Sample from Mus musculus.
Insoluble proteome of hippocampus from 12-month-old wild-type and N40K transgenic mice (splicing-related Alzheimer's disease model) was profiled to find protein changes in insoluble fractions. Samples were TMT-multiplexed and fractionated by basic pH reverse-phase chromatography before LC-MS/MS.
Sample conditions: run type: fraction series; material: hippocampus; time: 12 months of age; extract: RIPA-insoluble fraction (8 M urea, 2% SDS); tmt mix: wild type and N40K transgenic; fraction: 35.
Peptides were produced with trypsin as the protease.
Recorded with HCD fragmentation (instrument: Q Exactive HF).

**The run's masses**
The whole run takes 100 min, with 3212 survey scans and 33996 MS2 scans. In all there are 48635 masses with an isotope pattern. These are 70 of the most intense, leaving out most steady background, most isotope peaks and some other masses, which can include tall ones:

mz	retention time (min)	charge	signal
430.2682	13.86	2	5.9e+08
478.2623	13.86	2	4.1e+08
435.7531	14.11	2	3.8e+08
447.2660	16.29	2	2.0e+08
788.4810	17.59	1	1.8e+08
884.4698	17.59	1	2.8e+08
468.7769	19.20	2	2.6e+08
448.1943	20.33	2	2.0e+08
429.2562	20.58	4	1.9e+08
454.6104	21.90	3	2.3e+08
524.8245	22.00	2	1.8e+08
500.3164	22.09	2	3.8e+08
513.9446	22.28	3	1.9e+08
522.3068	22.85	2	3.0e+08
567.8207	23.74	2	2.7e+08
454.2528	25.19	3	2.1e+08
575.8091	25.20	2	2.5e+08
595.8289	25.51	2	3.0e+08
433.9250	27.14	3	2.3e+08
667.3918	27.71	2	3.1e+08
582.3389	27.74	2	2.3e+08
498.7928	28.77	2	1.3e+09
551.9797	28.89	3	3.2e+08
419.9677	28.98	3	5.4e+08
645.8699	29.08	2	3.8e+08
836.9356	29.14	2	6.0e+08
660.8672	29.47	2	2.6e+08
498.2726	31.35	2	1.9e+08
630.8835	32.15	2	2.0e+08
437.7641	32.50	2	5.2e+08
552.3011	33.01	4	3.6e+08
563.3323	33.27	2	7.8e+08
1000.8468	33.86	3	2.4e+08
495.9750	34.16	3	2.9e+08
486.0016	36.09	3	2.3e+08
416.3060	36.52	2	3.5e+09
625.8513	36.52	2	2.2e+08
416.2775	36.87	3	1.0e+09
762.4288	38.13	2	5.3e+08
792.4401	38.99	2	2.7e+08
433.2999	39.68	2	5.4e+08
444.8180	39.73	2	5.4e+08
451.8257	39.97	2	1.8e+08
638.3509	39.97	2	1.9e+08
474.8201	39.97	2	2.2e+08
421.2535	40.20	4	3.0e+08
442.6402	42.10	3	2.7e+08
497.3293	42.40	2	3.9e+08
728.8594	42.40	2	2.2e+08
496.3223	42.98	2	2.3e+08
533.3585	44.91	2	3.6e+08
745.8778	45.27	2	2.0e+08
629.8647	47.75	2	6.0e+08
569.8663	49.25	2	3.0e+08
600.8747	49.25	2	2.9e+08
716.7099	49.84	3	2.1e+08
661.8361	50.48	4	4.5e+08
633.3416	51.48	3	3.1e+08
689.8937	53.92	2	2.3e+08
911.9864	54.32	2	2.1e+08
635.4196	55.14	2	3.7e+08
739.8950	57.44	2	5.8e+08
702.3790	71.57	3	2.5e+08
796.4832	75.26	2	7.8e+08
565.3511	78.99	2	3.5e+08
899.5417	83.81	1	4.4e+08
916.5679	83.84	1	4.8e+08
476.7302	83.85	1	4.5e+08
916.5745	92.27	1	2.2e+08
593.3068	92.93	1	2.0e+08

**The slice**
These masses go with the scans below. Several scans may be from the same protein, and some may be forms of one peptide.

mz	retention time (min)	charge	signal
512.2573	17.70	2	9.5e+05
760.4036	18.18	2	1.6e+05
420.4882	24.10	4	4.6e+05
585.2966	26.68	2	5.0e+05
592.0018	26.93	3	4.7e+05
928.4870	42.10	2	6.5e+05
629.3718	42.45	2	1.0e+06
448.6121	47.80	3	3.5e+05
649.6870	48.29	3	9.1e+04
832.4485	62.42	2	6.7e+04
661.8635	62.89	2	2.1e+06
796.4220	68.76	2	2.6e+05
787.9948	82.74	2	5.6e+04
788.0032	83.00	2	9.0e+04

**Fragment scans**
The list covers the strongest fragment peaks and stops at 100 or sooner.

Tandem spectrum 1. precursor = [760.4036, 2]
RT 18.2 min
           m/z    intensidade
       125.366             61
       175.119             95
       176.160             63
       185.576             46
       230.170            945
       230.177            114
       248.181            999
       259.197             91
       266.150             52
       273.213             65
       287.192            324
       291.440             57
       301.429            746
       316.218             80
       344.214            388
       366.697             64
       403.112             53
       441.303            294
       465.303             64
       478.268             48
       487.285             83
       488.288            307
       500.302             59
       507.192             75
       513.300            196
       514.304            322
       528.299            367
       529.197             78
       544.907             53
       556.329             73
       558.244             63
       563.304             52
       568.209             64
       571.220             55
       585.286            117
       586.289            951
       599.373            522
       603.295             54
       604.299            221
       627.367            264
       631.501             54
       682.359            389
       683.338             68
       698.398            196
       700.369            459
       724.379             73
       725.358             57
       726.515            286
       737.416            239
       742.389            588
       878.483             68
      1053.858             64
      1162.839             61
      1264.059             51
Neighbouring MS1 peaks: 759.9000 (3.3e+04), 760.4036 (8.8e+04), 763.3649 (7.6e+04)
Top candidate: no confident match

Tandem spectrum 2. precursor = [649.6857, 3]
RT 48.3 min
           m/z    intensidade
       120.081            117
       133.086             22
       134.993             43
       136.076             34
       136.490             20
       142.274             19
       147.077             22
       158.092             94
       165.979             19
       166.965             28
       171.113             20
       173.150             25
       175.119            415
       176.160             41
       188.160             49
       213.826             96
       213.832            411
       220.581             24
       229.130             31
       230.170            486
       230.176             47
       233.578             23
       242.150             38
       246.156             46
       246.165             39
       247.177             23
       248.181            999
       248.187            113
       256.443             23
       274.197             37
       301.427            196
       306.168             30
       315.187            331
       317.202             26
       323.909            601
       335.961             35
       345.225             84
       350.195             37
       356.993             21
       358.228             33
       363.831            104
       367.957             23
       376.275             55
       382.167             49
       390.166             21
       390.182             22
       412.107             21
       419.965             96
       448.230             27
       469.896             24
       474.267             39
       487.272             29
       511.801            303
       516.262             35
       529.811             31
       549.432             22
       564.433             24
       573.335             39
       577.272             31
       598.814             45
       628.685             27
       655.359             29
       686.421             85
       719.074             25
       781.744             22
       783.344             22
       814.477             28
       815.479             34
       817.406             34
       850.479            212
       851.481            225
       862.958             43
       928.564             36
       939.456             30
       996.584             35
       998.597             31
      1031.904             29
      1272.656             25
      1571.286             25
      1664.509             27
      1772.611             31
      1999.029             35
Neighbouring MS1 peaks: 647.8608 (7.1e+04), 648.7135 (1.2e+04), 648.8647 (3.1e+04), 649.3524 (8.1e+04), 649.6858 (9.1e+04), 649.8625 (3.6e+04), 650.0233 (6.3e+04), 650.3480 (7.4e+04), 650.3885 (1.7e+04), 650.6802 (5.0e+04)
Top candidate: (tmt)-NGDREM(ox)ALQLVEVAR at M+1
P(correct): 0.90
Fragment matches: {"y1-NH3": 158.092, "y1": 175.119, "y2-NH3": 229.130, "cleaved tag": 230.170, "y2": 246.156, "y3": 345.225, "y4": 474.267, "b3": 516.262, "y5": 573.335, "y6": 686.421, "y7": 814.477, "y7+i": 815.479, "y9": 998.597}

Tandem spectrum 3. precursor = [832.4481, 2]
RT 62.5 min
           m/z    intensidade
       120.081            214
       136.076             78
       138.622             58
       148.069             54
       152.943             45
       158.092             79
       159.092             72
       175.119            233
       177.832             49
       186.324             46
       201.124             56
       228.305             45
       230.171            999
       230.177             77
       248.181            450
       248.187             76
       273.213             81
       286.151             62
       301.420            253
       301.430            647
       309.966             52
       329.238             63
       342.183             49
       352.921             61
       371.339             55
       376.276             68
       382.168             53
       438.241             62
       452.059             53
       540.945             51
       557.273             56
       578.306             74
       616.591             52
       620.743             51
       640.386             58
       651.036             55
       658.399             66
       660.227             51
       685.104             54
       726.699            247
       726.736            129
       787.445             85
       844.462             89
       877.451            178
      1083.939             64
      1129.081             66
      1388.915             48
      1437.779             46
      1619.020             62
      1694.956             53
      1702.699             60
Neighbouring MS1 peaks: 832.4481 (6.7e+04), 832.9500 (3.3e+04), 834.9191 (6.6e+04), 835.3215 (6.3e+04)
Top candidate: (tmt)-VESLEGIEFQQR
P(correct): 0.90
Fragment matches: {"F immonium": 120.081, "y1-NH3": 158.092, "y1": 175.119, "cleaved tag": 230.171, "y2-NH3": 286.151, "b1": 329.238, "y4": 578.306, "b4-H2O": 640.386, "b4": 658.399, "b5": 787.445, "b6": 844.462, "y7": 877.451}

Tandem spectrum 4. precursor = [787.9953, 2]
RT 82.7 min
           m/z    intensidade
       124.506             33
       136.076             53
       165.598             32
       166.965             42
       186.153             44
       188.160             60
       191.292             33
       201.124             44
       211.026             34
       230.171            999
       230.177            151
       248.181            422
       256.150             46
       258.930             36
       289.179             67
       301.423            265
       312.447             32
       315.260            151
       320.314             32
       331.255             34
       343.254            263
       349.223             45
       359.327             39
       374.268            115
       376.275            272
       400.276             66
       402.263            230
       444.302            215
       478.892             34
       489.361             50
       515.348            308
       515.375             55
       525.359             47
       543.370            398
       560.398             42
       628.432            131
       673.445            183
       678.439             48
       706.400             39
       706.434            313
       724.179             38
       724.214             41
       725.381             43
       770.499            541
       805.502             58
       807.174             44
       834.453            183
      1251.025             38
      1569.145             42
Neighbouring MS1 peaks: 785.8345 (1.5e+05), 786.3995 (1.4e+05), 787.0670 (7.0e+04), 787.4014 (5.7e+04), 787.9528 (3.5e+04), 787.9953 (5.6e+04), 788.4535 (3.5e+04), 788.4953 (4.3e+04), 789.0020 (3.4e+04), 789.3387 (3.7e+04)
Top candidate: (tmt)-LTVYVPPSIK(tmt)
P(correct): 0.90
Fragment matches: {"Y immonium": 136.076, "cleaved tag": 230.171, "a1": 315.260, "b1": 343.254, "y1": 376.275, "b2": 444.302, "y2": 489.361, "a3": 515.375, "b3-H2O": 525.359, "b3": 543.370, "y4": 673.445, "a4": 678.439, "b4": 706.434, "y5": 770.499, "b5": 805.502}

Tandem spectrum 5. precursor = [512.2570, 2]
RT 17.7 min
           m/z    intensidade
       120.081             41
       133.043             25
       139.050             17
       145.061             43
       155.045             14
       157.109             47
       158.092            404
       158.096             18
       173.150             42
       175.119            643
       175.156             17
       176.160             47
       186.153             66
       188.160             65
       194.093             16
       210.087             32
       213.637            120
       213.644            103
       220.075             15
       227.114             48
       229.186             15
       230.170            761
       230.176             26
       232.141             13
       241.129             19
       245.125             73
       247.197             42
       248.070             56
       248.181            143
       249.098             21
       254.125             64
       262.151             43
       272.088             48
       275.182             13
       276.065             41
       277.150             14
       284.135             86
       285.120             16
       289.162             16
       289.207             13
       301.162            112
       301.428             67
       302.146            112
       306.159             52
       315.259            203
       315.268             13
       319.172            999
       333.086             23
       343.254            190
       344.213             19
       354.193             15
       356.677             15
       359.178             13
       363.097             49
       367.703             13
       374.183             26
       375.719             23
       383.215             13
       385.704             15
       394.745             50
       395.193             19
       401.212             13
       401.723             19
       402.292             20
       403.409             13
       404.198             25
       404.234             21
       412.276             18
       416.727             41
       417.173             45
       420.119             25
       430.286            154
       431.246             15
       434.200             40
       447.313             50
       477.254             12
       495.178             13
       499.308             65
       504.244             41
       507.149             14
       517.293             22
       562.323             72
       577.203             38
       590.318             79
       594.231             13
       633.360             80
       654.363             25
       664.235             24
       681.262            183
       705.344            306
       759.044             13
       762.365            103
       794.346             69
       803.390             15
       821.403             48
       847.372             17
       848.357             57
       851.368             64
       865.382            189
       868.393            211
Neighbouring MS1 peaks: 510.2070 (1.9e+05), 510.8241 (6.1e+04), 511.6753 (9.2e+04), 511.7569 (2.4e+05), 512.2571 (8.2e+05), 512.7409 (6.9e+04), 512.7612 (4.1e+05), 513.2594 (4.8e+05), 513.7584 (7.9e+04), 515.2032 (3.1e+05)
Top candidate: (tmt)-LSC(cam)DGSR
P(correct): 0.99
Fragment matches: {"C(cam) immonium": 133.043, "int GS": 145.061, "y1-H2O": 157.109, "y1-NH3": 158.092, "y1": 175.119, "int SC(cam)-CO": 220.075, "cleaved tag": 230.170, "y2-NH3": 245.125, "int SC(cam)": 248.070, "y2": 262.151, "int C(cam)D": 276.065, "y3-H2O": 301.162, "y3-NH3": 302.146, "a1": 315.259, "y3": 319.172, "int C(cam)DG": 333.086, "b1": 343.254, "int SC(cam)D": 363.097, "a2": 402.292, "b2-H2O": 412.276, "y4-NH3": 417.173, "int SC(cam)DG": 420.119, "b2": 430.286, "y4": 434.200, "a3": 562.323, "y5-NH3": 577.203, "b3": 590.318, "y5": 594.231, "y6-NH3": 664.235, "y6": 681.262, "b4": 705.344, "b5": 762.365}

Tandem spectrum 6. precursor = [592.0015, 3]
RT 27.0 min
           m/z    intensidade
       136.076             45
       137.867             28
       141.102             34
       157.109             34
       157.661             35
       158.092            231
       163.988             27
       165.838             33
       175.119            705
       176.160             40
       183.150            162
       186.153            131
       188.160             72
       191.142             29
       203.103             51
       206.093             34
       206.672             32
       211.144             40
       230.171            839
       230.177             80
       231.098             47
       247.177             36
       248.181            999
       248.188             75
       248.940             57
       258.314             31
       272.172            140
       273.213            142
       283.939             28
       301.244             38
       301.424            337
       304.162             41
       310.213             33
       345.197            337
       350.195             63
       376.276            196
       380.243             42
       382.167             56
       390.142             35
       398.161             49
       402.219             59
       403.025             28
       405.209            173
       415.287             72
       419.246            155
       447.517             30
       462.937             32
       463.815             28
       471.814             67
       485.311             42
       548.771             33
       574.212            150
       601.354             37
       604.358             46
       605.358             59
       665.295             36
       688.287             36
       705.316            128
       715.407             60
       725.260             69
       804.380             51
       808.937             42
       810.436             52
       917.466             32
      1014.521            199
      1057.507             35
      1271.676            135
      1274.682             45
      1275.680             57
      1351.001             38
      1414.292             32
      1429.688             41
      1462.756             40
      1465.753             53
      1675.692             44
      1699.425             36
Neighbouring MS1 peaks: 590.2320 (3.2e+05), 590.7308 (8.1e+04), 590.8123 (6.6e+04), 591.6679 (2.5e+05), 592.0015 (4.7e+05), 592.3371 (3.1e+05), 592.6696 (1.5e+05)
Top candidate: (tmt)-DGK(tmt)PIVNGETER at M+1
P(correct): 0.99
Fragment matches: {"y1-H2O": 157.109, "y1-NH3": 158.092, "y1": 175.119, "cleaved tag": 230.171, "y2": 304.162, "int PIV": 310.213, "b1": 345.197, "b3²⁺": 380.243, "b2": 402.219, "y3": 405.209, "b5²⁺": 485.311, "y6-NH3": 688.287, "y6": 705.316, "y7": 804.380, "y8": 917.466, "y9": 1014.521}

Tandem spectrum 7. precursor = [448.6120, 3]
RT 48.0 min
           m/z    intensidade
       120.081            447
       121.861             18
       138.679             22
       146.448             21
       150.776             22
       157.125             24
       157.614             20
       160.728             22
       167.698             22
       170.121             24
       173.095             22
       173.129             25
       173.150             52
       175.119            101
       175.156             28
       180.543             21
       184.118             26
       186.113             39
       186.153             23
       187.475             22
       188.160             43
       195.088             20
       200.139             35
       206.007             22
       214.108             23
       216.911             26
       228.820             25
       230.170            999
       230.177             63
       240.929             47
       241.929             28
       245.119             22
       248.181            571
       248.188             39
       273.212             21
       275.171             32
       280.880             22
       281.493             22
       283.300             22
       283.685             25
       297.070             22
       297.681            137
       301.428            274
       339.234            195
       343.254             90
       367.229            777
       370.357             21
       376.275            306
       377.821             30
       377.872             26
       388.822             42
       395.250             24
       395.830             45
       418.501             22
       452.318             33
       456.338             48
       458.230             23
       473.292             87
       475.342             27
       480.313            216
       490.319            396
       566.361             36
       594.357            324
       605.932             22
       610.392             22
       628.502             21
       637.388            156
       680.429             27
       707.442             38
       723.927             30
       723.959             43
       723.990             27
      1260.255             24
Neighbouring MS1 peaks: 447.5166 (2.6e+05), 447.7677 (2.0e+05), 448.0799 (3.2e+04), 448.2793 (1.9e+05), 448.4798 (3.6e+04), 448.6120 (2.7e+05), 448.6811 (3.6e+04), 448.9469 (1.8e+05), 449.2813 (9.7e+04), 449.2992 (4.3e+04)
Top candidate: (tmt)-HINIFNK(tmt)
P(correct): 0.98
Fragment matches: {"F immonium": 120.081, "b1²⁺": 184.118, "cleaved tag": 230.170, "b3²⁺": 297.681, "a1": 339.234, "b1": 367.229, "y1": 376.275, "a2": 452.318, "y2-NH3": 473.292, "b2": 480.313, "y2": 490.319, "a3": 566.361, "b3": 594.357, "y3": 637.388, "b4": 707.442}

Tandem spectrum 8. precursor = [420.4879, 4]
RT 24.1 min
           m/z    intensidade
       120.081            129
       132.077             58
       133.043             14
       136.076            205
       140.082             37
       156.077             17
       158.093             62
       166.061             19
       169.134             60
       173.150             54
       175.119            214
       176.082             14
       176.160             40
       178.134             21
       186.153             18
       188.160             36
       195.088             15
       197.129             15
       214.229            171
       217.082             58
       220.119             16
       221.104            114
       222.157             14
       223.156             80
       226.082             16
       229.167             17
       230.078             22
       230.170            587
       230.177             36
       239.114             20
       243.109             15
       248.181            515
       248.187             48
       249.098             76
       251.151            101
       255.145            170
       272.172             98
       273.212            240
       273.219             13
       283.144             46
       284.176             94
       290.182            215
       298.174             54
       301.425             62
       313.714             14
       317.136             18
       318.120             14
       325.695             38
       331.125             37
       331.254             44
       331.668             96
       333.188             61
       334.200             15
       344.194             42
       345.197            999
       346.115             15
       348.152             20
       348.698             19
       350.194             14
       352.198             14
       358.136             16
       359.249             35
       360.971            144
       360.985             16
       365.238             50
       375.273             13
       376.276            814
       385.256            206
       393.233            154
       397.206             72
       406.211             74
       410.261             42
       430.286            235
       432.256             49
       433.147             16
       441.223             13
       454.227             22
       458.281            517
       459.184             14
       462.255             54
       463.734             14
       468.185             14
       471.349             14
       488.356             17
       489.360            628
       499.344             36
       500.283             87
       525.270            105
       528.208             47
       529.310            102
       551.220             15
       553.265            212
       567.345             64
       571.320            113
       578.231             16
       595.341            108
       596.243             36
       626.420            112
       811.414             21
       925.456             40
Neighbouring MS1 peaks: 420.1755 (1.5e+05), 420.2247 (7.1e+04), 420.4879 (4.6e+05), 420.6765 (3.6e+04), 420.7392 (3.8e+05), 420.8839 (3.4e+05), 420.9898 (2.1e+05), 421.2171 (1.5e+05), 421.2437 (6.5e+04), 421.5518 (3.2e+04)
Top candidate: (tmt)-DLHTDNQHLK(tmt)
P(correct): 0.99
Fragment matches: {"int TD": 217.082, "int HT-H2O": 221.104, "int LH-CO": 223.156, "int DN": 230.078, "cleaved tag": 230.170, "int HT": 239.114, "int NQ": 243.109, "int LH": 251.151, "b3²⁺": 298.174, "y3²⁺": 313.714, "int TDN": 331.125, "b1": 345.197, "b4²⁺": 348.698, "int LHT": 352.198, "int DNQ": 358.136, "y1-NH3": 359.249, "y1": 376.276, "b5-H2O²⁺": 397.206, "b5²⁺": 406.211, "a2": 430.286, "b6-H2O²⁺": 454.227, "b2": 458.281, "int TDNQ": 459.184, "int HTDN": 468.185, "y2-H2O": 471.349, "y2": 489.360, "a3": 567.345, "b3": 595.341, "y3": 626.420, "b5": 811.414, "b6": 925.456}

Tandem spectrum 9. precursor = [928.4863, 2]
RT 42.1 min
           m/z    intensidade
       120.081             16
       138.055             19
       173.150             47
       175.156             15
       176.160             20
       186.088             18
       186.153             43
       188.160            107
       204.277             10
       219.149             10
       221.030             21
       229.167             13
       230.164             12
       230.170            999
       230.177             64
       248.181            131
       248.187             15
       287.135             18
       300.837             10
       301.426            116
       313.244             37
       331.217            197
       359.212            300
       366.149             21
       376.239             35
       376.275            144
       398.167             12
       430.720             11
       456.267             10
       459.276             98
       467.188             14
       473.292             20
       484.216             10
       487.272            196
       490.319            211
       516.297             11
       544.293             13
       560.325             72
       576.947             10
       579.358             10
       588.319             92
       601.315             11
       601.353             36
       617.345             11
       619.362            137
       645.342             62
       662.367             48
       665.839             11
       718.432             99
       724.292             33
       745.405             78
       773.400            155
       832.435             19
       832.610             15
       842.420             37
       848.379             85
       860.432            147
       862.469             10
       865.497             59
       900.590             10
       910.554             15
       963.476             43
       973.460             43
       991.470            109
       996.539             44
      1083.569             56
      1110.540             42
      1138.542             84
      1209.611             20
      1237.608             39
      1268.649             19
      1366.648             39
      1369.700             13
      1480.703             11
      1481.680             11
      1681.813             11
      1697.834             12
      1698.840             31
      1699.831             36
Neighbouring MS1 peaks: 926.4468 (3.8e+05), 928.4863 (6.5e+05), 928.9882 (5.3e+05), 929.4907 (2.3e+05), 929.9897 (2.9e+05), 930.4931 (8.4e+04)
Top candidate: (tmt)-EQTGQSMFVENK(tmt)
P(correct): 0.99
Fragment matches: {"F immonium": 120.081, "int GQ": 186.088, "cleaved tag": 230.170, "int QTG": 287.135, "a1": 331.217, "b1": 359.212, "int SMF": 366.149, "y1": 376.275, "a2": 459.276, "y2-NH3": 473.292, "b2": 487.272, "y2": 490.319, "a3": 560.325, "b3": 588.319, "y3-H2O": 601.353, "a4": 617.345, "y3": 619.362, "b4": 645.342, "y4": 718.432, "a5": 745.405, "b5": 773.400, "a6": 832.435, "b6-H2O": 842.420, "b6": 860.432, "y5": 865.497, "a7": 963.476, "b7-H2O": 973.460, "b7": 991.470, "y6": 996.539, "y7": 1083.569, "a8": 1110.540, "b8": 1138.542, "a9": 1209.611, "b9": 1237.608, "y9": 1268.649, "b10": 1366.648, "y10": 1369.700, "b11": 1480.703}

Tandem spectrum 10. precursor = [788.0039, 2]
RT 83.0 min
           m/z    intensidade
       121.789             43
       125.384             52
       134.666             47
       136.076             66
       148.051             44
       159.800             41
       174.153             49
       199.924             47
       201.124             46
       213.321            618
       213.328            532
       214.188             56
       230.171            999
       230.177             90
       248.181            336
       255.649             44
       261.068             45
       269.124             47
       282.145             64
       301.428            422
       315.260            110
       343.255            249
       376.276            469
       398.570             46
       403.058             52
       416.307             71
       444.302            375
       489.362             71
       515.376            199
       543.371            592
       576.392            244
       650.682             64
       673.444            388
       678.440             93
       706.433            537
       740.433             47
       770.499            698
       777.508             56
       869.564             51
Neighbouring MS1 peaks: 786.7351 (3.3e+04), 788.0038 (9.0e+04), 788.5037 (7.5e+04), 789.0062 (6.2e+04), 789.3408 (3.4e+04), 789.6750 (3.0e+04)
The same precursor as scan 4 and at about the same time. Recurring here: that scan's b1, b2, b3, b4, y1, y2, y4 and y5.
Top candidate: (tmt)-LTVYVPPSIK(tmt)
P(correct): 0.99
Fragment matches: {"Y immonium": 136.076, "int TV": 201.124, "cleaved tag": 230.171, "int PPS": 282.145, "a1": 315.260, "b1": 343.255, "y1": 376.276, "a2": 416.307, "b2": 444.302, "y2": 489.362, "a3": 515.376, "b3": 543.371, "y3": 576.392, "y4": 673.444, "a4": 678.440, "b4": 706.433, "y5": 770.499, "y6": 869.564}

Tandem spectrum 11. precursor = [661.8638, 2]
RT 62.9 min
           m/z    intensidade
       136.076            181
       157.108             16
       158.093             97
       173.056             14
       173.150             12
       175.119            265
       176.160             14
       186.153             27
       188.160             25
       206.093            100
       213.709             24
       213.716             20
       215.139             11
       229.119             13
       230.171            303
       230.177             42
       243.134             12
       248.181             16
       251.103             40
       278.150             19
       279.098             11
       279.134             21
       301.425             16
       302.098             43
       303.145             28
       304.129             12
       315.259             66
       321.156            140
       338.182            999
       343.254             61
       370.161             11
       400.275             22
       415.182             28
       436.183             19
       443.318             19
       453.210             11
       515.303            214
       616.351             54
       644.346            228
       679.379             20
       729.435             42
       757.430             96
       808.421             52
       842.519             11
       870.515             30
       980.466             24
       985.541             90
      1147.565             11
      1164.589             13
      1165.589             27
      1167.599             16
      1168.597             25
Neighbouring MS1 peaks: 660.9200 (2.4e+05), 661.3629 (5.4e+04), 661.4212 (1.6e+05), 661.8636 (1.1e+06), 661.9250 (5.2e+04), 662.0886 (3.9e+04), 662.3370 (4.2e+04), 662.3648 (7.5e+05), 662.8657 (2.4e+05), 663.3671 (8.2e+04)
Top candidate: (tmt)-LGDEILDYR
P(correct): 0.99
Fragment matches: {"Y immonium": 136.076, "y1-H2O": 157.108, "y1-NH3": 158.093, "int GD": 173.056, "y1": 175.119, "int EI-CO": 215.139, "int LD": 229.119, "cleaved tag": 230.171, "int EI": 243.134, "int DY-CO": 251.103, "int DY": 279.098, "int GDE": 302.098, "a1": 315.259, "y2-NH3": 321.156, "y2": 338.182, "b1": 343.254, "b2": 400.275, "int GDEI": 415.182, "y3-NH3": 436.183, "y3": 453.210, "b3": 515.303, "a4": 616.351, "b4": 644.346, "y5": 679.379, "a5": 729.435, "b5": 757.430, "y6": 808.421, "a6": 842.519, "b6": 870.515, "y8": 980.466, "b7": 985.541}

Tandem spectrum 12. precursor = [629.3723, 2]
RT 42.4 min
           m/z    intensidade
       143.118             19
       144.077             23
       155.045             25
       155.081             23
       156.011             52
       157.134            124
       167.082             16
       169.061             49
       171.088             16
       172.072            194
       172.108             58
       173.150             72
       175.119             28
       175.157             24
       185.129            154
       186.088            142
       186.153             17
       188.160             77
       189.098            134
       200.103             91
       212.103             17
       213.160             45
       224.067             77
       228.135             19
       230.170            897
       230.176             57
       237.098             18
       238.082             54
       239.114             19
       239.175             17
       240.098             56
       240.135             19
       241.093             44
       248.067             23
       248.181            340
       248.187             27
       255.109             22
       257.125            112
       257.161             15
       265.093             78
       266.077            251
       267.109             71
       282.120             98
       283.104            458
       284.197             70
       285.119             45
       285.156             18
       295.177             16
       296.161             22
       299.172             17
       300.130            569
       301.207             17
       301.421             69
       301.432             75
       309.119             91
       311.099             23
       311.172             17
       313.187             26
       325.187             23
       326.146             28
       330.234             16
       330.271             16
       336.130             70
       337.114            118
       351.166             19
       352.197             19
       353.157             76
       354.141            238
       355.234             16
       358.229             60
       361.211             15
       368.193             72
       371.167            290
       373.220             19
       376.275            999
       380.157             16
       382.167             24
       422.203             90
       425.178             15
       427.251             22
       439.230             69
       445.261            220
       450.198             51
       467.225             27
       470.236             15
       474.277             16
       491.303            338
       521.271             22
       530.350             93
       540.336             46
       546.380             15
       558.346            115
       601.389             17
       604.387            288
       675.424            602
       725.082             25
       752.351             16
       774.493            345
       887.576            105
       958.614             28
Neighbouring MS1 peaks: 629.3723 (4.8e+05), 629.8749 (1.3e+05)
Top candidate: NGQALVALDK(tmt)
P(correct): 0.99
Fragment matches: {"a2": 144.077, "b2-NH3": 155.045, "int AL-CO": 157.134, "b2": 172.072, "int QA-CO": 172.108, "int AL": 185.129, "int GQ": 186.088, "int QA": 200.103, "int LV": 213.160, "cleaved tag": 230.170, "int GQA": 257.125, "b3-H2O": 282.120, "b3-NH3": 283.104, "int ALV": 284.197, "b3": 300.130, "int QAL": 313.187, "b4-H2O": 353.157, "b4-NH3": 354.141, "int ALVA": 355.234, "b4": 371.167, "y1": 376.275, "b5-NH3": 467.225, "y2-NH3": 474.277, "y2": 491.303, "y3": 604.387, "y4": 675.424, "y5": 774.493, "y6": 887.576, "y7": 958.614}

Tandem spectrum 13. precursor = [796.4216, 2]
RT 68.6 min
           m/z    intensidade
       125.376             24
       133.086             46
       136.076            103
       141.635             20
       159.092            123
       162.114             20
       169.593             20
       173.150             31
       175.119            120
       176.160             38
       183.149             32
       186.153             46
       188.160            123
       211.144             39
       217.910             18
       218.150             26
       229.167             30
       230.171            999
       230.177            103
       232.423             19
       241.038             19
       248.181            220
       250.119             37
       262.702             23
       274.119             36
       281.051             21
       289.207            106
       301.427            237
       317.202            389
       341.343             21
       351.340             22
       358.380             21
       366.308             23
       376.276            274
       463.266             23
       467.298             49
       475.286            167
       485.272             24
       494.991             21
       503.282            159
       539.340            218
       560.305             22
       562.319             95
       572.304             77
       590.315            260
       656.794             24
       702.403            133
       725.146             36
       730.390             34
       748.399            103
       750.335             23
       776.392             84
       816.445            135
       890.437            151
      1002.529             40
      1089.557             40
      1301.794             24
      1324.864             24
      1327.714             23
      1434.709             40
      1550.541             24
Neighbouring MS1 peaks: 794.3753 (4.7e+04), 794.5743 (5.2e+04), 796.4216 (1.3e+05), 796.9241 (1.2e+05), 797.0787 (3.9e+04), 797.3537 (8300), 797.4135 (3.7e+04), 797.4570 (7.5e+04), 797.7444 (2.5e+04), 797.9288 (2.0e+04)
Top candidate: (tmt)-SWSWNYYK(tmt)
P(correct): 0.99
Fragment matches: {"Y immonium": 136.076, "W immonium": 159.092, "cleaved tag": 230.171, "int WS": 274.119, "a1": 289.207, "b1": 317.202, "y1": 376.276, "a2": 475.286, "b2-H2O": 485.272, "b2": 503.282, "y2": 539.340, "a3": 562.319, "b3-H2O": 572.304, "b3": 590.315, "y3": 702.403, "a4": 748.399, "b4": 776.392, "y4": 816.445, "b5": 890.437, "y5": 1002.529, "y6": 1089.557}

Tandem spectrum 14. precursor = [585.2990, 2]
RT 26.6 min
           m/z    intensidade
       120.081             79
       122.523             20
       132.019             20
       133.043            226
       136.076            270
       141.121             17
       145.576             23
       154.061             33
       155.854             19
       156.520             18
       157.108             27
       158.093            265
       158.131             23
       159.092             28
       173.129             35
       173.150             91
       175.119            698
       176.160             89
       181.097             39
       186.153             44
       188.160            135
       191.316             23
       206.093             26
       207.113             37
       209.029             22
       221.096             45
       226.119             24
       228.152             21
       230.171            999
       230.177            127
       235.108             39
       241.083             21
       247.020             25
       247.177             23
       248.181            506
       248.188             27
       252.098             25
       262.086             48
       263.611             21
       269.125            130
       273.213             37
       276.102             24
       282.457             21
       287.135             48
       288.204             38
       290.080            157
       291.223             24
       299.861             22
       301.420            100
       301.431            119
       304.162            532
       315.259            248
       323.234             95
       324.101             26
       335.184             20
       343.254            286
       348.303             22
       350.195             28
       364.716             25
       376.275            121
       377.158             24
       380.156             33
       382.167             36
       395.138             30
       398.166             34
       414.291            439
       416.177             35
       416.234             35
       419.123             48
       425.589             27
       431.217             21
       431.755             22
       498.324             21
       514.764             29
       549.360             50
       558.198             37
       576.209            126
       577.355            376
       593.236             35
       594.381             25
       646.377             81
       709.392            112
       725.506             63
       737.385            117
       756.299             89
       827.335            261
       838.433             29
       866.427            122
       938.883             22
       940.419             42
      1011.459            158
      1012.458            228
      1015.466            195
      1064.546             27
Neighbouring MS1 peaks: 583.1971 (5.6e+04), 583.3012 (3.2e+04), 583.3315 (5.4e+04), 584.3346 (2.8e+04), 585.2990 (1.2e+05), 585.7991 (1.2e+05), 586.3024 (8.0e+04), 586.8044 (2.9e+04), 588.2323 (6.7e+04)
Top candidate: (tmt)-IAYC(cam)EER
P(correct): 0.99
Fragment matches: {"C(cam) immonium": 133.043, "Y immonium": 136.076, "y1-H2O": 157.108, "y1-NH3": 158.093, "y1": 175.119, "int AY-CO": 207.113, "cleaved tag": 230.171, "int AY": 235.108, "int C(cam)E-CO": 262.086, "y2-NH3": 287.135, "int C(cam)E": 290.080, "y2": 304.162, "a1": 315.259, "int YC(cam)": 324.101, "b1": 343.254, "int AYC(cam)": 395.138, "b2": 414.291, "y3-NH3": 416.177, "int C(cam)EE": 419.123, "a3": 549.360, "y4-NH3": 576.209, "b3": 577.355, "y4": 593.236, "a4": 709.392, "b4": 737.385, "y5": 756.299, "y6": 827.335, "a5": 838.433, "b5": 866.427}

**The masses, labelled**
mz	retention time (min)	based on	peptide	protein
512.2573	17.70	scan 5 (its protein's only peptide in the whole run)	(tmt)-LSC(cam)DGSR	Gabbr1 (rests on one peptide)
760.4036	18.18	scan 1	unlabelled	-
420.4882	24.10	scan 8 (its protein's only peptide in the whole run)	(tmt)-DLHTDNQHLK(tmt)	Cdk5rap2 (rests on one peptide)
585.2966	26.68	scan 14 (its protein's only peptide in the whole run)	(tmt)-IAYC(cam)EER	Selenop (rests on one peptide)
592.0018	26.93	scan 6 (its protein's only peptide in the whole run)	(tmt)-DGK(tmt)PIVNGETER at M+1	Hmcn1 (rests on one peptide)
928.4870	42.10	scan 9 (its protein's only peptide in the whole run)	(tmt)-EQTGQSMFVENK(tmt)	Gprc5c (rests on one peptide)
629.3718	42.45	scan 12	NGQALVALDK(tmt)	Ablim2
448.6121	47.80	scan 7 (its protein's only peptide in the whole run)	(tmt)-HINIFNK(tmt)	Senp7 (rests on one peptide)
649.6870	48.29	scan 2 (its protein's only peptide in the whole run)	(tmt)-NGDREM(ox)ALQLVEVAR at M+1	Sowaha (rests on one peptide)
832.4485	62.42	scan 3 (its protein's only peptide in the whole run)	(tmt)-VESLEGIEFQQR	Ccdc34 (rests on one peptide)
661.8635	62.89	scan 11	(tmt)-LGDEILDYR	Ablim2
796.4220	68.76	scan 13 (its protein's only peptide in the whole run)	(tmt)-SWSWNYYK(tmt)	Smpd1 (rests on one peptide)
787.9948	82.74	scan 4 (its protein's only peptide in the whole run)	(tmt)-LTVYVPPSIK(tmt)	Hmcn1 (rests on one peptide)
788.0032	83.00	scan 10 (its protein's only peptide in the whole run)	(tmt)-LTVYVPPSIK(tmt)	Hmcn1 (rests on one peptide)

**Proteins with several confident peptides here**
- Scans 4, 6 and 10: 2 peptides of Hemicentin-1 (Hmcn1, D3YXG0). These scans cover residues 1539-1548 and 3282-3293 of its 5634 residues.
- Scans 11 and 12: 2 peptides of Actin-binding LIM protein 2 (Ablim2, Q8BL65). These scans cover residues 162-171 and 303-311 of its 612 residues.